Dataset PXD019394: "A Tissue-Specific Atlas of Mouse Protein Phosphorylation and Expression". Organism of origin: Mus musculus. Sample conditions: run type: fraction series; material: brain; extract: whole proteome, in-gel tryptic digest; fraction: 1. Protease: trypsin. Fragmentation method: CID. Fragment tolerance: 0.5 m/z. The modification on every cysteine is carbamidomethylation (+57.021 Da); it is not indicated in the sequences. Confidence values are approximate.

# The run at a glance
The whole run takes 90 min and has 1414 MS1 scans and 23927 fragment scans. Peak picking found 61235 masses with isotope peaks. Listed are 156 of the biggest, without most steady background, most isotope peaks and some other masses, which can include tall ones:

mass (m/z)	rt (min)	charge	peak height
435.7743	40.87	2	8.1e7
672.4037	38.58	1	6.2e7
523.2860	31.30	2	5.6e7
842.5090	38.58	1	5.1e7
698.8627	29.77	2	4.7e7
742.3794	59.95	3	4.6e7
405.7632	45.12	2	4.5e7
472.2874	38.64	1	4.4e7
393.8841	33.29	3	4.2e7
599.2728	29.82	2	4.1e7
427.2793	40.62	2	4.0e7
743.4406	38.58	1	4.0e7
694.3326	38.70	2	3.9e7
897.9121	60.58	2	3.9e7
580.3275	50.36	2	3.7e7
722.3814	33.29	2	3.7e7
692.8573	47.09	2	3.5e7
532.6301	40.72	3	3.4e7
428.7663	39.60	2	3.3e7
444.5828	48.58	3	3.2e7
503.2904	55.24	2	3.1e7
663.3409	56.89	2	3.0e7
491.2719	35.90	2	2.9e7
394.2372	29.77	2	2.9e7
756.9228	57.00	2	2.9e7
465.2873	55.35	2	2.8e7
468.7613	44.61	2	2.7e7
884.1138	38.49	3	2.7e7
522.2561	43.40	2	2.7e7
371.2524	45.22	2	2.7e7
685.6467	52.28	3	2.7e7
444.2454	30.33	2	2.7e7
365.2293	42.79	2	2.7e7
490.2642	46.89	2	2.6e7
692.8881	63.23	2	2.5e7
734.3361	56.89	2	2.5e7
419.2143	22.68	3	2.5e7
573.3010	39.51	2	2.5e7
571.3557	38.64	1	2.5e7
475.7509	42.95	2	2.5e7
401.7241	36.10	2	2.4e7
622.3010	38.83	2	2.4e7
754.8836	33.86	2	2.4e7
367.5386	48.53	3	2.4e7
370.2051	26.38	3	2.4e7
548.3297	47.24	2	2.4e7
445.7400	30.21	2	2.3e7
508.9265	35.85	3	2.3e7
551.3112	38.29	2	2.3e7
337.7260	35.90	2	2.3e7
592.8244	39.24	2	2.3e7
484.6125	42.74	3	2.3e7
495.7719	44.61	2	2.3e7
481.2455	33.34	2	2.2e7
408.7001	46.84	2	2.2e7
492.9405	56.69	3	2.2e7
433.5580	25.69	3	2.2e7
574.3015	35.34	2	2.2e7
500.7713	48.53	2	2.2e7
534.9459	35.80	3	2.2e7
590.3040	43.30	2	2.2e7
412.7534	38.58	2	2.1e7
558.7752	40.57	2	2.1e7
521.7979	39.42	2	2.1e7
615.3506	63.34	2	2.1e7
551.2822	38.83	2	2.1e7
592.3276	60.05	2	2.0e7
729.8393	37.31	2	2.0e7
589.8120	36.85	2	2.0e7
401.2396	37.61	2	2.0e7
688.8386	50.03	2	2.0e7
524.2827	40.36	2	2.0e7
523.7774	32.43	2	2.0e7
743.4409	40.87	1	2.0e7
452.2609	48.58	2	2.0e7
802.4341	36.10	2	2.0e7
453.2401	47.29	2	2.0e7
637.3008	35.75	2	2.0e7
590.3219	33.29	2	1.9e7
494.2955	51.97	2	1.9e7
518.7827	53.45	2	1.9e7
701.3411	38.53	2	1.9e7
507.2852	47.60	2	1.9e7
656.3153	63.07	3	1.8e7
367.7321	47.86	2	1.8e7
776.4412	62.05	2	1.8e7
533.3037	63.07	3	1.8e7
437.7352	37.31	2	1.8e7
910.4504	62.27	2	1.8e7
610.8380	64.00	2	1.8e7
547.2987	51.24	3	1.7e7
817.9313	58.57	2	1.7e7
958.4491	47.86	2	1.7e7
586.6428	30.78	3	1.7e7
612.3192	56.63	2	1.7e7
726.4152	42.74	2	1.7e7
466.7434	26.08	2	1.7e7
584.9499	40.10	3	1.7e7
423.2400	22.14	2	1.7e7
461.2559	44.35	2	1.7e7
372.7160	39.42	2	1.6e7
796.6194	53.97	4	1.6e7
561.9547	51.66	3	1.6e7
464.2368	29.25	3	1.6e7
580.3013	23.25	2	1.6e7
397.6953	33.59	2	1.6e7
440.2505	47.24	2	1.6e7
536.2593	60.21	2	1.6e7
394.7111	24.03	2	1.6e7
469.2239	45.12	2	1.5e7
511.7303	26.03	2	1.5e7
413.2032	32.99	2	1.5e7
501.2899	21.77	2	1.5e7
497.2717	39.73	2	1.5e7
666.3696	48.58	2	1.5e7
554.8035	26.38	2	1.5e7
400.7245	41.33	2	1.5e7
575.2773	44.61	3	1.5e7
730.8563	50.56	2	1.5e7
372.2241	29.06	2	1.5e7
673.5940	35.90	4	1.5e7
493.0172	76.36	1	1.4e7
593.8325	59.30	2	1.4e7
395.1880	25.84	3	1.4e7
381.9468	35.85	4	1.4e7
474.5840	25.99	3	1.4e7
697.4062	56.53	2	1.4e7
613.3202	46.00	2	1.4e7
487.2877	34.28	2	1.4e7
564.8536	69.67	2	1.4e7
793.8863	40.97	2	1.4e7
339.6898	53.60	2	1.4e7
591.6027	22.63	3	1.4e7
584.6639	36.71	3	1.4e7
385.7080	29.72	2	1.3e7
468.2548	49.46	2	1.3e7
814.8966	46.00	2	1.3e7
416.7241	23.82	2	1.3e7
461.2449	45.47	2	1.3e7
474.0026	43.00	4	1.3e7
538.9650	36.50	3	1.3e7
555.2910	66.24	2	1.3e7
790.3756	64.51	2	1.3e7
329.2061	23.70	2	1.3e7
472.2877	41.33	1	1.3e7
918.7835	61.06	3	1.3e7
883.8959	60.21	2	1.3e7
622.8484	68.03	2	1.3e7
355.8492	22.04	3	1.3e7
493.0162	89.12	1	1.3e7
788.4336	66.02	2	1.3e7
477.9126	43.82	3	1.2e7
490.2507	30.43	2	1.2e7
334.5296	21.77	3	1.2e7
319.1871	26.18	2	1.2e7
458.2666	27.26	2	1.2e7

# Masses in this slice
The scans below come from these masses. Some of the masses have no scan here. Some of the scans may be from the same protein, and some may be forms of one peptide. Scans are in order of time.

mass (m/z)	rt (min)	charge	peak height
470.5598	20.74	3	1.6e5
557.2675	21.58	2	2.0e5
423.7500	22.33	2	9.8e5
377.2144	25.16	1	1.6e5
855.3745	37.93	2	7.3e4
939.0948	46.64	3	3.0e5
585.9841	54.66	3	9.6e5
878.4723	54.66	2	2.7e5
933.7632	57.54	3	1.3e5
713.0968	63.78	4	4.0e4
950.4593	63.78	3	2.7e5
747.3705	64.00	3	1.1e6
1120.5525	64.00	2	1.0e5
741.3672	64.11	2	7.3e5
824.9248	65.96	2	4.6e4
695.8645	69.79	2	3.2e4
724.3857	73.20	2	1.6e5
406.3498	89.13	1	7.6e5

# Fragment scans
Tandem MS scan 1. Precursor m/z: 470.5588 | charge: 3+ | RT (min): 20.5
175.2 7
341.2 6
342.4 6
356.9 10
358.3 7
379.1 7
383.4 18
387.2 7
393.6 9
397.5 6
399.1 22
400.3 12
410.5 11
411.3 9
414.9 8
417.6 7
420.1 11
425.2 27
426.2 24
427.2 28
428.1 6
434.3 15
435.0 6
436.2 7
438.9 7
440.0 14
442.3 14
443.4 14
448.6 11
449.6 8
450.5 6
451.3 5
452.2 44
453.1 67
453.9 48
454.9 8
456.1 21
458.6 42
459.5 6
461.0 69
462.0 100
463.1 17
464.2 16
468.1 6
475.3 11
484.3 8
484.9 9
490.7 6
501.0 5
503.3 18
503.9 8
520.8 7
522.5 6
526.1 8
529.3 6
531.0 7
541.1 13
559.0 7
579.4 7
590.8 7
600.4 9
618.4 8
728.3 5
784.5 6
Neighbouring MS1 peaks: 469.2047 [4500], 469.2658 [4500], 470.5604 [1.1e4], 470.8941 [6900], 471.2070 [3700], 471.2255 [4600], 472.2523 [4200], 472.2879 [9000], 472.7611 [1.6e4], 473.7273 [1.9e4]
Peptide candidates: unidentified

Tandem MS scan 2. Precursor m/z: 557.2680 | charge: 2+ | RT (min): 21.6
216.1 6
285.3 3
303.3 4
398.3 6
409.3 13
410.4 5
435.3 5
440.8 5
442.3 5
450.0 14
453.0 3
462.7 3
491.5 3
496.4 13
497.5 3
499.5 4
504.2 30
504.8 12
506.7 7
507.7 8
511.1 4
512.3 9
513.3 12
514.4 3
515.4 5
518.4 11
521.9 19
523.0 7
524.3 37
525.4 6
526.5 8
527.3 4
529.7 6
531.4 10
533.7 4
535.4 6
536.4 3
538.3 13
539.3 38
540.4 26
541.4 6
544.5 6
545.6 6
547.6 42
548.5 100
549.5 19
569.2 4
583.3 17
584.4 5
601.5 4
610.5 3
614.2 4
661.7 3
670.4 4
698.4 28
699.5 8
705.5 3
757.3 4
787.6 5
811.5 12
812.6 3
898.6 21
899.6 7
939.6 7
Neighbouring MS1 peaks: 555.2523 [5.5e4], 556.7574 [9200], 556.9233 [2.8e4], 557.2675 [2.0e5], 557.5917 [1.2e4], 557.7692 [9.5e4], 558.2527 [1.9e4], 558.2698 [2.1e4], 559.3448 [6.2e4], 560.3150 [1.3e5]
Peptide candidates:
1) TNSLDSSPHR [99%]
Marked peaks: 216.1 [b_2]; 285.3 [b_3-H2O]; 303.3 [b_3]; 398.3 [b_4-H2O]; 409.3 [y_3]; 410.4 [y_3 13C]; 450.0 [y_8++]; 496.4 [y_4]; 497.5 [y_4 13C]; 513.3 [b_5-H2O]; 531.4 [b_5]; 548.5 [p-H2O++]; 583.3 [y_5]; 584.4 [y_5 13C]; 698.4 [y_6]; 699.5 [y_6 13C]; 705.5 [b_7]; 811.5 [y_7]; 812.6 [y_7 13C]; 898.6 [y_8]; 899.6 [y_8 13C]; 939.6 [b_9]

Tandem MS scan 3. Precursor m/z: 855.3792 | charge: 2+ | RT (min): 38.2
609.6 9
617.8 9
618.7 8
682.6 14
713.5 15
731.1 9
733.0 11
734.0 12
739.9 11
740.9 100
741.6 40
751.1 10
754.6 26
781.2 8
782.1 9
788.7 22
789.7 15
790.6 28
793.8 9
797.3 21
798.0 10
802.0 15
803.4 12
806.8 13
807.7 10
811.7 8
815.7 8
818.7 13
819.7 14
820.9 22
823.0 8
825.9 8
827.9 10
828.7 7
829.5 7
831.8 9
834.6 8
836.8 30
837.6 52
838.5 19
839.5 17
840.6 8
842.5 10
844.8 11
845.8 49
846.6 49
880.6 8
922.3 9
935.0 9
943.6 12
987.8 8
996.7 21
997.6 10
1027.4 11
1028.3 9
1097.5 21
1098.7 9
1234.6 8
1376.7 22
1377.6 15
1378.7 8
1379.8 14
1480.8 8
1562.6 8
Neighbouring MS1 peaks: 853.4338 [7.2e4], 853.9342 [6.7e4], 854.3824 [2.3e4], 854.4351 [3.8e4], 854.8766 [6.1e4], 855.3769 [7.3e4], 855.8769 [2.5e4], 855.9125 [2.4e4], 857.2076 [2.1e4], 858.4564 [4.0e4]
Peptide candidates:
1) DETEHTGQESYVWK selected as M+1 [99%]
Marked peaks: 682.6 [y_5]; 713.5 [b_6]; 733.0 [y_12++]; 811.7 [y_6]; 845.8 [p-H2O++]; 996.7 [y_8]; 997.6 [y_8 13C]; 1097.5 [b_10-NH3 or y_9]; 1234.6 [y_10]; 1376.7 [b_12]; 1377.6 [b_12 13C]; 1562.6 [b_13]

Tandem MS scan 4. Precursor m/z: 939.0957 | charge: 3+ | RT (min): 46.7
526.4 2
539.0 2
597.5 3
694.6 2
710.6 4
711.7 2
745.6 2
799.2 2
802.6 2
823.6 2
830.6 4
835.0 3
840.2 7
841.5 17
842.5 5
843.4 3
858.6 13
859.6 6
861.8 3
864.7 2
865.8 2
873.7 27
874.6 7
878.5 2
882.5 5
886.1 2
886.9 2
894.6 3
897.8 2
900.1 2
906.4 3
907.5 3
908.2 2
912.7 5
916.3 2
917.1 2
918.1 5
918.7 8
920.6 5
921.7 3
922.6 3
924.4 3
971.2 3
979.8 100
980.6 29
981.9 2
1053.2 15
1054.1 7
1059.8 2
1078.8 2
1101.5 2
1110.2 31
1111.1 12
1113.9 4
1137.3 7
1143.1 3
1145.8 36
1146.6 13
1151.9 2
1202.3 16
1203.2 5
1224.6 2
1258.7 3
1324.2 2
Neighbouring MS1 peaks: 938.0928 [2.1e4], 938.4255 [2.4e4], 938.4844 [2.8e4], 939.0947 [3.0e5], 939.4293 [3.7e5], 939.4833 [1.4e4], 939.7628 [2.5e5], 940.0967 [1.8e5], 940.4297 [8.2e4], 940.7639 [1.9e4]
Peptide candidates:
1) VAELLANM[Oxidation]PDPTQDEVRGDEEEGER [90%]
Marked peaks: 526.4 [b_5]; 597.5 [b_6]; 841.5 [b_8-NH3]; 842.5 [b_8-NH3 13C]; 858.6 [b_8]; 859.6 [b_8 13C]; 873.7 [y_15++]; 979.8 [y_17++]; 1053.2 [y_18++]; 1110.2 [y_19++]; 1145.8 [y_20++]; 1202.3 [y_21++]; 1258.7 [y_22++]

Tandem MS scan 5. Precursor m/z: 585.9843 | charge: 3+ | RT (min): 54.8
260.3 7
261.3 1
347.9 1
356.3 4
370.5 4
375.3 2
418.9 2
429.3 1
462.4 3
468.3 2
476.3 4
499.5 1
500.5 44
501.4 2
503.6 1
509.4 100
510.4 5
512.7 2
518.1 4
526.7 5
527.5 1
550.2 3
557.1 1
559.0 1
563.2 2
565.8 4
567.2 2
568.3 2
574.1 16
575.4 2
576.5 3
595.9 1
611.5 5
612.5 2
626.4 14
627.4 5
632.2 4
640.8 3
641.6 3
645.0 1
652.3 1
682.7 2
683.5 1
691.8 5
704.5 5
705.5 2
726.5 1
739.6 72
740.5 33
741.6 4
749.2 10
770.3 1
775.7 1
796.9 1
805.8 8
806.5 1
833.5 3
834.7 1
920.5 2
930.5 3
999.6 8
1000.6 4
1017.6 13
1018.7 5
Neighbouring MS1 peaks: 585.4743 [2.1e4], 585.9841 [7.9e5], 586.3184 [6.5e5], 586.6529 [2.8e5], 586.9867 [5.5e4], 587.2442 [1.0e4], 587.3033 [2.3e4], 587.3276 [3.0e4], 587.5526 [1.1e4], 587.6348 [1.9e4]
Peptide candidates:
1) KPLESALPSEDLTDLK [99%]
Marked peaks: 260.3 [y_2]; 375.3 [y_3]; 418.9 [b_8++]; 462.4 [b_9++]; 476.3 [y_4]; 500.5 [y_9-H2O++]; 509.4 [y_9++]; 565.8 [y_10++]; 575.4 [b_11-H2O++]; 626.4 [b_6]; 627.4 [b_6 13C]; 640.8 [b_12++]; 704.5 [y_6]; 705.5 [y_6 13C]; 739.6 [b_7]; 740.5 [b_7 13C]; 749.2 [b_14++]; 805.8 [b_15++ or y_15-H2O++]; 833.5 [y_7]; 834.7 [y_7 13C]; 920.5 [y_8]; 999.6 [y_9-H2O]; 1017.6 [y_9]; 1018.7 [y_9 13C]

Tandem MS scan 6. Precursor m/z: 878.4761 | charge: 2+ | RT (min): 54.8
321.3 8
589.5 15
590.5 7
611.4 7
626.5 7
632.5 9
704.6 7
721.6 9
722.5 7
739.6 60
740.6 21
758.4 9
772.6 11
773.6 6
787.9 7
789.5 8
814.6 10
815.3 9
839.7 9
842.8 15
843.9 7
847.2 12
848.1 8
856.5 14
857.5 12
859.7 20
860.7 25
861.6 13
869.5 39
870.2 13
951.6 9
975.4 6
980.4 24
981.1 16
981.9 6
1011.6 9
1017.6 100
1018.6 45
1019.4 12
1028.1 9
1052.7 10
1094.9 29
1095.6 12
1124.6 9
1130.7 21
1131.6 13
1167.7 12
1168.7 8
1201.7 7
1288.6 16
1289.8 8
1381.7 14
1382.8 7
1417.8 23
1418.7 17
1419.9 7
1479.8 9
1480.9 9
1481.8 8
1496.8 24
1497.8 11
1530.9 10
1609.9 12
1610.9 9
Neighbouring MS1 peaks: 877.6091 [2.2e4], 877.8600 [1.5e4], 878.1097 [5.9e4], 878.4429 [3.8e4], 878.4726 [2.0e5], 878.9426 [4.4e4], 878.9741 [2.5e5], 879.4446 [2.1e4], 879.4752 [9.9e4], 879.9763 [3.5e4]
Same neutral mass as scan 5, at another charge and at about the same time. The peaks in common include that scan's b_6, b_7, y_6 and y_9.
Peptide candidates:
1) KPLESALPSEDLTDLK [99%]
Marked peaks: 321.3 [b_3-H2O]; 589.5 [y_5]; 590.5 [y_5 13C]; 626.5 [b_6]; 704.6 [y_6]; 721.6 [b_7-H2O]; 739.6 [b_7]; 740.6 [b_7 13C]; 814.6 [y_15++]; 869.5 [p-H2O++]; 1017.6 [y_9]; 1018.6 [y_9 13C]; 1052.7 [b_10]; 1130.7 [y_10]; 1131.6 [y_10 13C]; 1167.7 [b_11]; 1168.7 [b_11 13C]; 1201.7 [y_11]; 1288.6 [y_12]; 1289.8 [y_12 13C]; 1381.7 [b_13]; 1382.8 [b_13 13C]; 1417.8 [y_13]; 1418.7 [y_13 13C]; 1479.8 [b_14-NH3]; 1480.9 [b_14-NH3 13C]; 1496.8 [b_14]; 1497.8 [b_14 13C]; 1530.9 [y_14]; 1609.9 [b_15]

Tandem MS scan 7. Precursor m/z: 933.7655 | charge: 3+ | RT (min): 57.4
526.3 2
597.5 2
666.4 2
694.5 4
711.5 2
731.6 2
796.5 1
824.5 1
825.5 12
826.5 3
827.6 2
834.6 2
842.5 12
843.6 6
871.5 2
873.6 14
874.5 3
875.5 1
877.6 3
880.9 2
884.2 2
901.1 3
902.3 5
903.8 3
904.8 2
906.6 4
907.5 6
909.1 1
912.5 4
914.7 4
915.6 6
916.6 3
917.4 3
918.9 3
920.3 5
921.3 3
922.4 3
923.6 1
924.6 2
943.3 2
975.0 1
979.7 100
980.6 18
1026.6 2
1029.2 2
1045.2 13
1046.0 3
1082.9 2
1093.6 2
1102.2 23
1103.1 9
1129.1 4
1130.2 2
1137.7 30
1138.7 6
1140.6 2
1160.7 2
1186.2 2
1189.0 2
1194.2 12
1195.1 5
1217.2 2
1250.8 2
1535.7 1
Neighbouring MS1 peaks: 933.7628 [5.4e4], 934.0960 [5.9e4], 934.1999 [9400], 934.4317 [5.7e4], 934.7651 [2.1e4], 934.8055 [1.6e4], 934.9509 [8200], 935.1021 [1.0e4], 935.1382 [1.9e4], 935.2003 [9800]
Compared with scan 4, the neutral mass is about 15.99 Da lighter. Recurring here: that scan's b_6, y_15++ and y_17++. Shifted by that mass, divided by the ion's charge: that scan's b_8 to 842.5, y_18++ to 1045.2, y_19++ to 1102.2, y_20++ to 1137.7, y_21++ to 1194.2.
Peptide candidates:
1) VAELLANMPDPTQDEVRGDEEEGER [90%]
Marked peaks: 597.5 [b_6]; 694.5 [b_7-NH3]; 842.5 [b_8]; 843.6 [b_8 13C]; 873.6 [y_15++]; 902.3 [y_8-H2O]; 920.3 [y_8]; 921.3 [y_8 13C]; 979.7 [y_17++]; 1045.2 [y_18++]; 1102.2 [y_19++]; 1137.7 [y_20++]; 1194.2 [y_21++]; 1250.8 [y_22++]

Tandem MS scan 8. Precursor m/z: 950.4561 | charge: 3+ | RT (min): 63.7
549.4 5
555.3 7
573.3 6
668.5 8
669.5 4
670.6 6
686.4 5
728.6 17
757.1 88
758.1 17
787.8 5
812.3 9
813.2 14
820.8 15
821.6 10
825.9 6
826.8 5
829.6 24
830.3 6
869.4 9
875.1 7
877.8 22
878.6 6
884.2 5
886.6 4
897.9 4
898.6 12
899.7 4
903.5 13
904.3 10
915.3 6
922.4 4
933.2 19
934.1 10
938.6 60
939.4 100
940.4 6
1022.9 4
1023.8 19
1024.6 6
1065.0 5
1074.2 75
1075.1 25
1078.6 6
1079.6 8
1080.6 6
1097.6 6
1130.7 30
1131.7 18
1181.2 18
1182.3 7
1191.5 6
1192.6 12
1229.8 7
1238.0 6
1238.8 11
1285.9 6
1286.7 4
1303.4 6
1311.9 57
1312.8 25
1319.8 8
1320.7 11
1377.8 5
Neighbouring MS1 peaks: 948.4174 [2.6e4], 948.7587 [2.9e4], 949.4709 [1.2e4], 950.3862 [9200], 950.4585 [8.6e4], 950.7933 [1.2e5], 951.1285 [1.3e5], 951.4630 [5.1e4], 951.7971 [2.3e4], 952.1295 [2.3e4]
Peptide candidates:
1) QVFNTLTEYIQGPCTGNQQSLAHSR [99%]
Marked peaks: 573.3 [b_5-NH3]; 686.4 [b_6-NH3]; 728.6 [y_13++]; 757.1 [y_14++]; 820.8 [y_15++]; 877.8 [y_16++]; 1023.8 [y_18++]; 1074.2 [y_19++]; 1078.6 [b_9-H2O]; 1097.6 [y_10]; 1130.7 [y_20++]; 1181.2 [y_21++]; 1191.5 [b_10-H2O]; 1192.6 [b_10-NH3]; 1311.9 [y_23++]; 1320.7 [b_11-NH3]

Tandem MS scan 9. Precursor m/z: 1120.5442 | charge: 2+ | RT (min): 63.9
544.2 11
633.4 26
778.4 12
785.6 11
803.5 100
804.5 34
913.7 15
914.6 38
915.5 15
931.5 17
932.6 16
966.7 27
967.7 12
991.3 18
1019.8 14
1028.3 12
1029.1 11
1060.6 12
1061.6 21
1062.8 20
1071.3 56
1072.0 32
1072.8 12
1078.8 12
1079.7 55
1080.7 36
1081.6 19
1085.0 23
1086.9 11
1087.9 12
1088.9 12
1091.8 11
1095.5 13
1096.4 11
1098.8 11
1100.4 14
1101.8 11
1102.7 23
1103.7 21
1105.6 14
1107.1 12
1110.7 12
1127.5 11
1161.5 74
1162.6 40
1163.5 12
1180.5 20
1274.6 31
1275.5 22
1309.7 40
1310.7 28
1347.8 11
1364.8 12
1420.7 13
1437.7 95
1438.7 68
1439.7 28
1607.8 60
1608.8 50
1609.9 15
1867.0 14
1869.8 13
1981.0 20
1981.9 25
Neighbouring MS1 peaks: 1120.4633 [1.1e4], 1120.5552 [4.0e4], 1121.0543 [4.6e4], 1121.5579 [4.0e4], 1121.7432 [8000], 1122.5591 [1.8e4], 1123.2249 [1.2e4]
Peptide candidates:
1) KLEFDGLYITEQPSEDDIK [90%]
Marked peaks: 633.4 [b_5]; 785.6 [b_7-H2O]; 803.5 [b_7 or y_7]; 931.5 [y_8]; 966.7 [b_8]; 967.7 [b_8 13C]; 1060.6 [y_9]; 1061.6 [b_9-H2O]; 1079.7 [b_9]; 1080.7 [b_9 13C]; 1161.5 [y_10]; 1162.6 [y_10 13C]; 1274.6 [y_11]; 1275.5 [y_11 13C]; 1309.7 [b_11]; 1310.7 [b_11 13C]; 1420.7 [y_12-NH3 or b_12-NH3]; 1437.7 [y_12]; 1438.7 [y_12 13C]; 1607.8 [y_14]; 1608.8 [y_14 13C]; 1869.8 [y_16]; 1981.0 [b_17]

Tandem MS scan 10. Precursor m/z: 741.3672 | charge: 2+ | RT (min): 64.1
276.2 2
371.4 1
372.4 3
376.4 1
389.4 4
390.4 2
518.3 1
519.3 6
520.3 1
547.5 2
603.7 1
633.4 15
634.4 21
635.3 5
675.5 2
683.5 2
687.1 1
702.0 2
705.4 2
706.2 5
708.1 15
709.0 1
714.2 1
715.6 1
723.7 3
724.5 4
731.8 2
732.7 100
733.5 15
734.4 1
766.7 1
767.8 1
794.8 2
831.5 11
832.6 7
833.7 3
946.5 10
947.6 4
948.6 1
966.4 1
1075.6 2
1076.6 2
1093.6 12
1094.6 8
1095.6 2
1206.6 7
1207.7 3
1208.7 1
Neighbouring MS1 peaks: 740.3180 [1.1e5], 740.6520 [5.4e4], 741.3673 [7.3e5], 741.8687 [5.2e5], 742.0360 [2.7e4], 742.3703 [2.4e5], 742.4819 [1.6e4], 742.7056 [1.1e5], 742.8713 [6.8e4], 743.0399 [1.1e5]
Peptide candidates:
1) QFIFDVVNEGGEK [99%]
Marked peaks: 389.4 [b_3]; 547.5 [y_10++]; 633.4 [y_6 or b_5-H2O]; 634.4 [b_5-NH3]; 635.3 [b_5-NH3 13C]; 732.7 [p-H2O++]; 831.5 [y_8]; 946.5 [y_9]; 947.6 [y_9 13C]; 1093.6 [y_10]; 1094.6 [y_10 13C]

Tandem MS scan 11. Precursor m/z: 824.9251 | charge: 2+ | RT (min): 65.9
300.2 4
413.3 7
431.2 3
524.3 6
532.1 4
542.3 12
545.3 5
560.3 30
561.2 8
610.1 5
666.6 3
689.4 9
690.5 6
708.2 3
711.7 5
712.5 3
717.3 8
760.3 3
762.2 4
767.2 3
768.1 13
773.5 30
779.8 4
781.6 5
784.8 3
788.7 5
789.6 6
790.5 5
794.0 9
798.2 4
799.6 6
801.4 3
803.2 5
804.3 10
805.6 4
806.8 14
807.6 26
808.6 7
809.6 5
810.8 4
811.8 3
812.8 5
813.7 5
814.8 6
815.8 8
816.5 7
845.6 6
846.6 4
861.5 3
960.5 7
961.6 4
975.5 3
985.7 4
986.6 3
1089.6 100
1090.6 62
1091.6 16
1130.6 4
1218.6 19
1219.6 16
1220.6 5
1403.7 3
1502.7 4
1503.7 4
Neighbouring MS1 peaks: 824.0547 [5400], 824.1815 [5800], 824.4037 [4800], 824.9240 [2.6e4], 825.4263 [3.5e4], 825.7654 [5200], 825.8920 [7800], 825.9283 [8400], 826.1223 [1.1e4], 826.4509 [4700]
Peptide candidates:
1) DTTLEPFGVNSLEVK [99%]
Marked peaks: 300.2 [b_3-H2O]; 413.3 [b_4-H2O]; 431.2 [b_4]; 542.3 [b_5-H2O]; 545.3 [y_10++]; 560.3 [b_5]; 561.2 [b_5 13C]; 689.4 [y_6]; 717.3 [y_13++]; 804.3 [b_7]; 815.8 [p-H2O++]; 845.6 [y_8]; 846.6 [y_8 13C]; 861.5 [b_8]; 960.5 [b_9]; 961.6 [b_9 13C]; 975.5 [y_9-NH3]; 1089.6 [y_10]; 1090.6 [y_10 13C]; 1218.6 [y_11]; 1219.6 [y_11 13C]; 1403.7 [b_13]; 1502.7 [b_14]; 1503.7 [b_14 13C]

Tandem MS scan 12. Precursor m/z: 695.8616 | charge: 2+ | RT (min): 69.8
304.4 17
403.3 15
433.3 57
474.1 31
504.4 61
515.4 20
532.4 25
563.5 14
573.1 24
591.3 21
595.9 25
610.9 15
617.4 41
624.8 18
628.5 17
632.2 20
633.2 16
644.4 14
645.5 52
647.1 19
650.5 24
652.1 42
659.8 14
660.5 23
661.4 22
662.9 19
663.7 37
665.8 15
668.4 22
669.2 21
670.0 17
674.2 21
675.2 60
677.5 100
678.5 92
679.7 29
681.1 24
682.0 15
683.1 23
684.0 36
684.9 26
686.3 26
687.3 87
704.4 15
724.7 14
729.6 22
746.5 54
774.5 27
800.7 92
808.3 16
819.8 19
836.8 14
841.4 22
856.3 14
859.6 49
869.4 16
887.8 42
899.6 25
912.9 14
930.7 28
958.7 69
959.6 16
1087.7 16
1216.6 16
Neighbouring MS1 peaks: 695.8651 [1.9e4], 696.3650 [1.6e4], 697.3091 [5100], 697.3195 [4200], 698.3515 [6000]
Peptide candidates:
1) AEFLALEIAEER [99%]
Marked peaks: 304.4 [y_2]; 433.3 [y_3]; 504.4 [y_4]; 532.4 [b_5]; 595.9 [y_10++]; 617.4 [y_5]; 645.5 [b_6]; 660.5 [y_11++]; 687.3 [p-H2O++]; 746.5 [y_6]; 774.5 [b_7]; 859.6 [y_7]; 958.7 [b_9]; 959.6 [b_9 13C]; 1087.7 [b_10]; 1216.6 [b_11]

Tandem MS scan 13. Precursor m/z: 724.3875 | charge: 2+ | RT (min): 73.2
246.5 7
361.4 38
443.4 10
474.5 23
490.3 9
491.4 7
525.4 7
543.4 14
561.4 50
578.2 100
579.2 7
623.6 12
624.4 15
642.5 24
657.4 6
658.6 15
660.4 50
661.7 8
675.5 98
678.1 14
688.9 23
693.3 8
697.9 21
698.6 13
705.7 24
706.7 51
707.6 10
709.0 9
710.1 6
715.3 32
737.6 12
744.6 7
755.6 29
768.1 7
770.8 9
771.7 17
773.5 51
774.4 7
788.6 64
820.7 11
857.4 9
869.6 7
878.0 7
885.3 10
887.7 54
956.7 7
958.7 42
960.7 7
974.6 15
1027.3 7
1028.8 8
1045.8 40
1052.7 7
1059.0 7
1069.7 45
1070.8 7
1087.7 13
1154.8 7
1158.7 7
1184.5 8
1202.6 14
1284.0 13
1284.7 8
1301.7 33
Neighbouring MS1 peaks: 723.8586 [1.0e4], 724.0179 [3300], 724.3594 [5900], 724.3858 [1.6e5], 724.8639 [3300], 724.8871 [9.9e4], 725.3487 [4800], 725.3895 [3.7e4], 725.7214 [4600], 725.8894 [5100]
Peptide candidates:
1) DSSLSAVLNSIDVK [99%]
Marked peaks: 246.5 [y_2]; 361.4 [y_3]; 474.5 [y_4]; 490.3 [b_5]; 543.4 [b_6-H2O]; 561.4 [b_6 or y_5]; 623.6 [y_12++]; 642.5 [b_7-H2O]; 657.4 [y_6-H2O]; 660.4 [b_7]; 675.5 [y_6]; 715.3 [p-H2O++]; 755.6 [b_8-H2O]; 771.7 [y_7-NH3]; 773.5 [b_8]; 774.4 [b_8 13C]; 788.6 [y_7]; 887.7 [y_8]; 956.7 [b_10-H2O]; 958.7 [y_9]; 974.6 [b_10]; 1028.8 [y_10-NH3]; 1045.8 [y_10]; 1069.7 [b_11-H2O]; 1087.7 [b_11]; 1158.7 [y_11]; 1202.6 [b_12]; 1284.7 [b_13-NH3]; 1301.7 [b_13]

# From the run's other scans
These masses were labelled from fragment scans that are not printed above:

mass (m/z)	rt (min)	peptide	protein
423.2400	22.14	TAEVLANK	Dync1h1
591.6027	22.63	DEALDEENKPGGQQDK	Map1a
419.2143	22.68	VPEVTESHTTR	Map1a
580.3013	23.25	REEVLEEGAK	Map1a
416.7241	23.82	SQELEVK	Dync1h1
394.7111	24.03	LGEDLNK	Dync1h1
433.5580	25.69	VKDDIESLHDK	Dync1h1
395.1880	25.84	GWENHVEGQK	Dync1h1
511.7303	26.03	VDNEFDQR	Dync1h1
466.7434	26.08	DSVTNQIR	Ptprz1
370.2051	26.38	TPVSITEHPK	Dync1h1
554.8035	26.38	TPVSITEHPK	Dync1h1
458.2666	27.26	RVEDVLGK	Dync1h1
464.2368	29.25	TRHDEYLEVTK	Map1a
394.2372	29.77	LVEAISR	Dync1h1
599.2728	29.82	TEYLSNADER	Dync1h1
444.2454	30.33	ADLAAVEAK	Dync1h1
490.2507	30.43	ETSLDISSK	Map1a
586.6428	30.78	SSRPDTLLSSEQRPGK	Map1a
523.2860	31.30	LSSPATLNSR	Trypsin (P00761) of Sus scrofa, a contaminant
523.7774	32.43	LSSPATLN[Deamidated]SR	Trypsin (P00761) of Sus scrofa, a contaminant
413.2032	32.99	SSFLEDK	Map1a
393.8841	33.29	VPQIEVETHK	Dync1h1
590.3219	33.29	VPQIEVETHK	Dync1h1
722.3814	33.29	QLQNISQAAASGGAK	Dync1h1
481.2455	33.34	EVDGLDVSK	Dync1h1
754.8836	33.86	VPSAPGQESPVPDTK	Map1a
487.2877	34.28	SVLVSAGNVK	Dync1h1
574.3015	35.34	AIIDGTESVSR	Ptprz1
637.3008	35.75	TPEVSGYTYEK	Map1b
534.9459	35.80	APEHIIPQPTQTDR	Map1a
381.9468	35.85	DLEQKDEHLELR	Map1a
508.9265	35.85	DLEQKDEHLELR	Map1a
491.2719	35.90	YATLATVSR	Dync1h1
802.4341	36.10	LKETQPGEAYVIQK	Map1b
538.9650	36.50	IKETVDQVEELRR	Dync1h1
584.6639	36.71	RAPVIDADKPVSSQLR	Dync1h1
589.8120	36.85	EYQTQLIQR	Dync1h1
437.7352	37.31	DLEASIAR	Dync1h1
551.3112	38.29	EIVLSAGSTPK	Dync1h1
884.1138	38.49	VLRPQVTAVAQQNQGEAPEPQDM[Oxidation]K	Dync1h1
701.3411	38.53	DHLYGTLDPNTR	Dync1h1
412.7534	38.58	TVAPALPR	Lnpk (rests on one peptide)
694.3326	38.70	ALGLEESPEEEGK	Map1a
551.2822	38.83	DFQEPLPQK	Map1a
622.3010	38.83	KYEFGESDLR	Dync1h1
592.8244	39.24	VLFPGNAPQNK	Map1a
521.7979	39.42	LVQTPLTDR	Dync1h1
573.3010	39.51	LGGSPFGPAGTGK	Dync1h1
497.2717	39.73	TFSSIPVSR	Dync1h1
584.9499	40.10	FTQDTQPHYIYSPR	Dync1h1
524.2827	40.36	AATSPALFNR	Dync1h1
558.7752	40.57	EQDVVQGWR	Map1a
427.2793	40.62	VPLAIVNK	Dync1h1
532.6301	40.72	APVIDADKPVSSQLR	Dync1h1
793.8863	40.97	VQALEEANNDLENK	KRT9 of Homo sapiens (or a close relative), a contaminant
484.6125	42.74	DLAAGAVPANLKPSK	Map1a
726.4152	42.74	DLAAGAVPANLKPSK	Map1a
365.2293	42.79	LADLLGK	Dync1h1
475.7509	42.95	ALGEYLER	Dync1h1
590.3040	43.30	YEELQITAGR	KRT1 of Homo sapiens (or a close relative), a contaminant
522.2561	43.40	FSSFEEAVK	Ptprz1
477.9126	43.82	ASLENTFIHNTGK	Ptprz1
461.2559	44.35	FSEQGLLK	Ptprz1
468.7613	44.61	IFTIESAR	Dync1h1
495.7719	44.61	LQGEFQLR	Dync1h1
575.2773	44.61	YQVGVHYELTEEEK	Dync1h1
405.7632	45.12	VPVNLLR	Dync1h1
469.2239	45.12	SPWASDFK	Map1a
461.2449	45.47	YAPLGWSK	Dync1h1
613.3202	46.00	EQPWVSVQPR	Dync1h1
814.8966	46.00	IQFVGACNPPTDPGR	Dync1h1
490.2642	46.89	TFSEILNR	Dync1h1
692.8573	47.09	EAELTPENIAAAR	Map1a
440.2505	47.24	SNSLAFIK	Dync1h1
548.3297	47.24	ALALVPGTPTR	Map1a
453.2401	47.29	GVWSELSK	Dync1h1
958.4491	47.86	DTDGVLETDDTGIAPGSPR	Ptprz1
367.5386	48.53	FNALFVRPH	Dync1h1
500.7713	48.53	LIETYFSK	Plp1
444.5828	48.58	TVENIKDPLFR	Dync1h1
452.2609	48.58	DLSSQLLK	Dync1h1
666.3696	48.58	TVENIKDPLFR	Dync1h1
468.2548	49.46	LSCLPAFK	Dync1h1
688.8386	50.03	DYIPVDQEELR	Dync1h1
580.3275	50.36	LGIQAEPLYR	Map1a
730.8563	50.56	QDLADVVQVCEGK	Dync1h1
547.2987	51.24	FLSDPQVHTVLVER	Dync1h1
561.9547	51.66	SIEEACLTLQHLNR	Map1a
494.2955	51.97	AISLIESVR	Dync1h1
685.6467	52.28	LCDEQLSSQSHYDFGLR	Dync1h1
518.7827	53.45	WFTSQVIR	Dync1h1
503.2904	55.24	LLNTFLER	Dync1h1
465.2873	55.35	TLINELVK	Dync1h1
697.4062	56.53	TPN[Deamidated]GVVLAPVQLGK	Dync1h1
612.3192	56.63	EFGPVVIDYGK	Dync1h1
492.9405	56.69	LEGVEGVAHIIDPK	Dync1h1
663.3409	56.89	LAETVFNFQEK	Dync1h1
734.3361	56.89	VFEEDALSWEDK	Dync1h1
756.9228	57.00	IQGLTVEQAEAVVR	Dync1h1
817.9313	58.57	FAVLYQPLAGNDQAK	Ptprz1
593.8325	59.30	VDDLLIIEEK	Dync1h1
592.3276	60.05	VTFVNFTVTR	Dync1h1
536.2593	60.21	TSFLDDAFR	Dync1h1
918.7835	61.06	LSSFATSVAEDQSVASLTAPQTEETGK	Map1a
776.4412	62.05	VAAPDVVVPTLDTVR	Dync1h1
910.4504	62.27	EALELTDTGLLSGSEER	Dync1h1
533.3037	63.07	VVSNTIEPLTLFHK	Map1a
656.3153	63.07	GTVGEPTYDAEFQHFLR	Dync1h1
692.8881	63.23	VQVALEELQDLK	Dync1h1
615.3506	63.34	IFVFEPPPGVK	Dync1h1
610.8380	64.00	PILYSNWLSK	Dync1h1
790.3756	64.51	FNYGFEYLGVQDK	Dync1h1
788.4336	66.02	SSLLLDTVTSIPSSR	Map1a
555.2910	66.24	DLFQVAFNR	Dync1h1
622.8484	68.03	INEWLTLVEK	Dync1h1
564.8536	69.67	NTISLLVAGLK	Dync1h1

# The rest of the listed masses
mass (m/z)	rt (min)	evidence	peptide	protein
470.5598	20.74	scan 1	not assigned	-
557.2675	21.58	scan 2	TNSLDSSPHR	Ryr2
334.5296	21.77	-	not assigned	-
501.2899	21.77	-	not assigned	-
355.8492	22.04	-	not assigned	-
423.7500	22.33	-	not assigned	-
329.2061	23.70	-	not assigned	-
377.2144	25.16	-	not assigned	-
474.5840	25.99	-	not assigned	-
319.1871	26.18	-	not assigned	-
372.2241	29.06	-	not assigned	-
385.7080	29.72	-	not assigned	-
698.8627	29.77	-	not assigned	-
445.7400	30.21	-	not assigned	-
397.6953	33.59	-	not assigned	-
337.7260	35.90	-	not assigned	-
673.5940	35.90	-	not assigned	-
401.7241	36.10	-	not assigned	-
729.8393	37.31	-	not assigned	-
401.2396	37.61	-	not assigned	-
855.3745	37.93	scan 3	DETEHTGQESYVWK selected as M+1	Ryr2 (or a close relative)
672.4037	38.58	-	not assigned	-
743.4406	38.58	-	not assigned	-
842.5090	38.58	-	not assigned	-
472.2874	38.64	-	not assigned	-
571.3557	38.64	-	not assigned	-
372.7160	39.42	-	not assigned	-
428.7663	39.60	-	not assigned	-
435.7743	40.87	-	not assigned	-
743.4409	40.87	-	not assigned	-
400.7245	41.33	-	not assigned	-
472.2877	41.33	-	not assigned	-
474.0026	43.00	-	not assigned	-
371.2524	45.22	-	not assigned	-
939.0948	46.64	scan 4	VAELLANM[Oxidation]PDPTQDEVRGDEEEGER	Ryr2
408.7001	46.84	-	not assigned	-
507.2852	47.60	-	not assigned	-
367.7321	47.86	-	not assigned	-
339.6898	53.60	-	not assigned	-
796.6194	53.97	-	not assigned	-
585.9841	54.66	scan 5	KPLESALPSEDLTDLK	Ryr2
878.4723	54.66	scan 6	KPLESALPSEDLTDLK	Ryr2
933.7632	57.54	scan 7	VAELLANMPDPTQDEVRGDEEEGER	Ryr2
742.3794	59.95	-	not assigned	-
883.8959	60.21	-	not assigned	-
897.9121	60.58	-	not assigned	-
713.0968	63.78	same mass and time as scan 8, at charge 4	QVFNTLTEYIQGPCTGNQQSLAHSR	Ryr2
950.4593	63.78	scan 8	QVFNTLTEYIQGPCTGNQQSLAHSR	Ryr2
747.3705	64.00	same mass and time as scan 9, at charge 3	KLEFDGLYITEQPSEDDIK	Ryr2 (or a close relative)
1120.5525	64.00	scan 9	KLEFDGLYITEQPSEDDIK	Ryr2 (or a close relative)
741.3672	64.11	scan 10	QFIFDVVNEGGEK	Ryr2
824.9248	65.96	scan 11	DTTLEPFGVNSLEVK	Fat4
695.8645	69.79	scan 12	AEFLALEIAEER	Fat4
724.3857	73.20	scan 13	DSSLSAVLNSIDVK	Ryr2
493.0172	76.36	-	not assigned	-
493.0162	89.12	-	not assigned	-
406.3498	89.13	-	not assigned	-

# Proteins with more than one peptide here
- Scans 2, 3, 4, 5, 6, 7, 8, 9, 10 and 13: 8 peptides of Ryanodine receptor 2 (Ryr2, E9Q401). These scans cover residues 3914-3938, 4170-4182, 4326-4366, 4543-4552, 4608-4626, 4690-4703 and 4928-4941 of its 4966 residues. 2 of the peptides could also come from a close relative.
- Scans 11 and 12: 2 peptides of Protocadherin Fat 4 (Fat4, Q2PZL6). These scans cover residues 4025-4036 and 4237-4251 of its 4981 residues.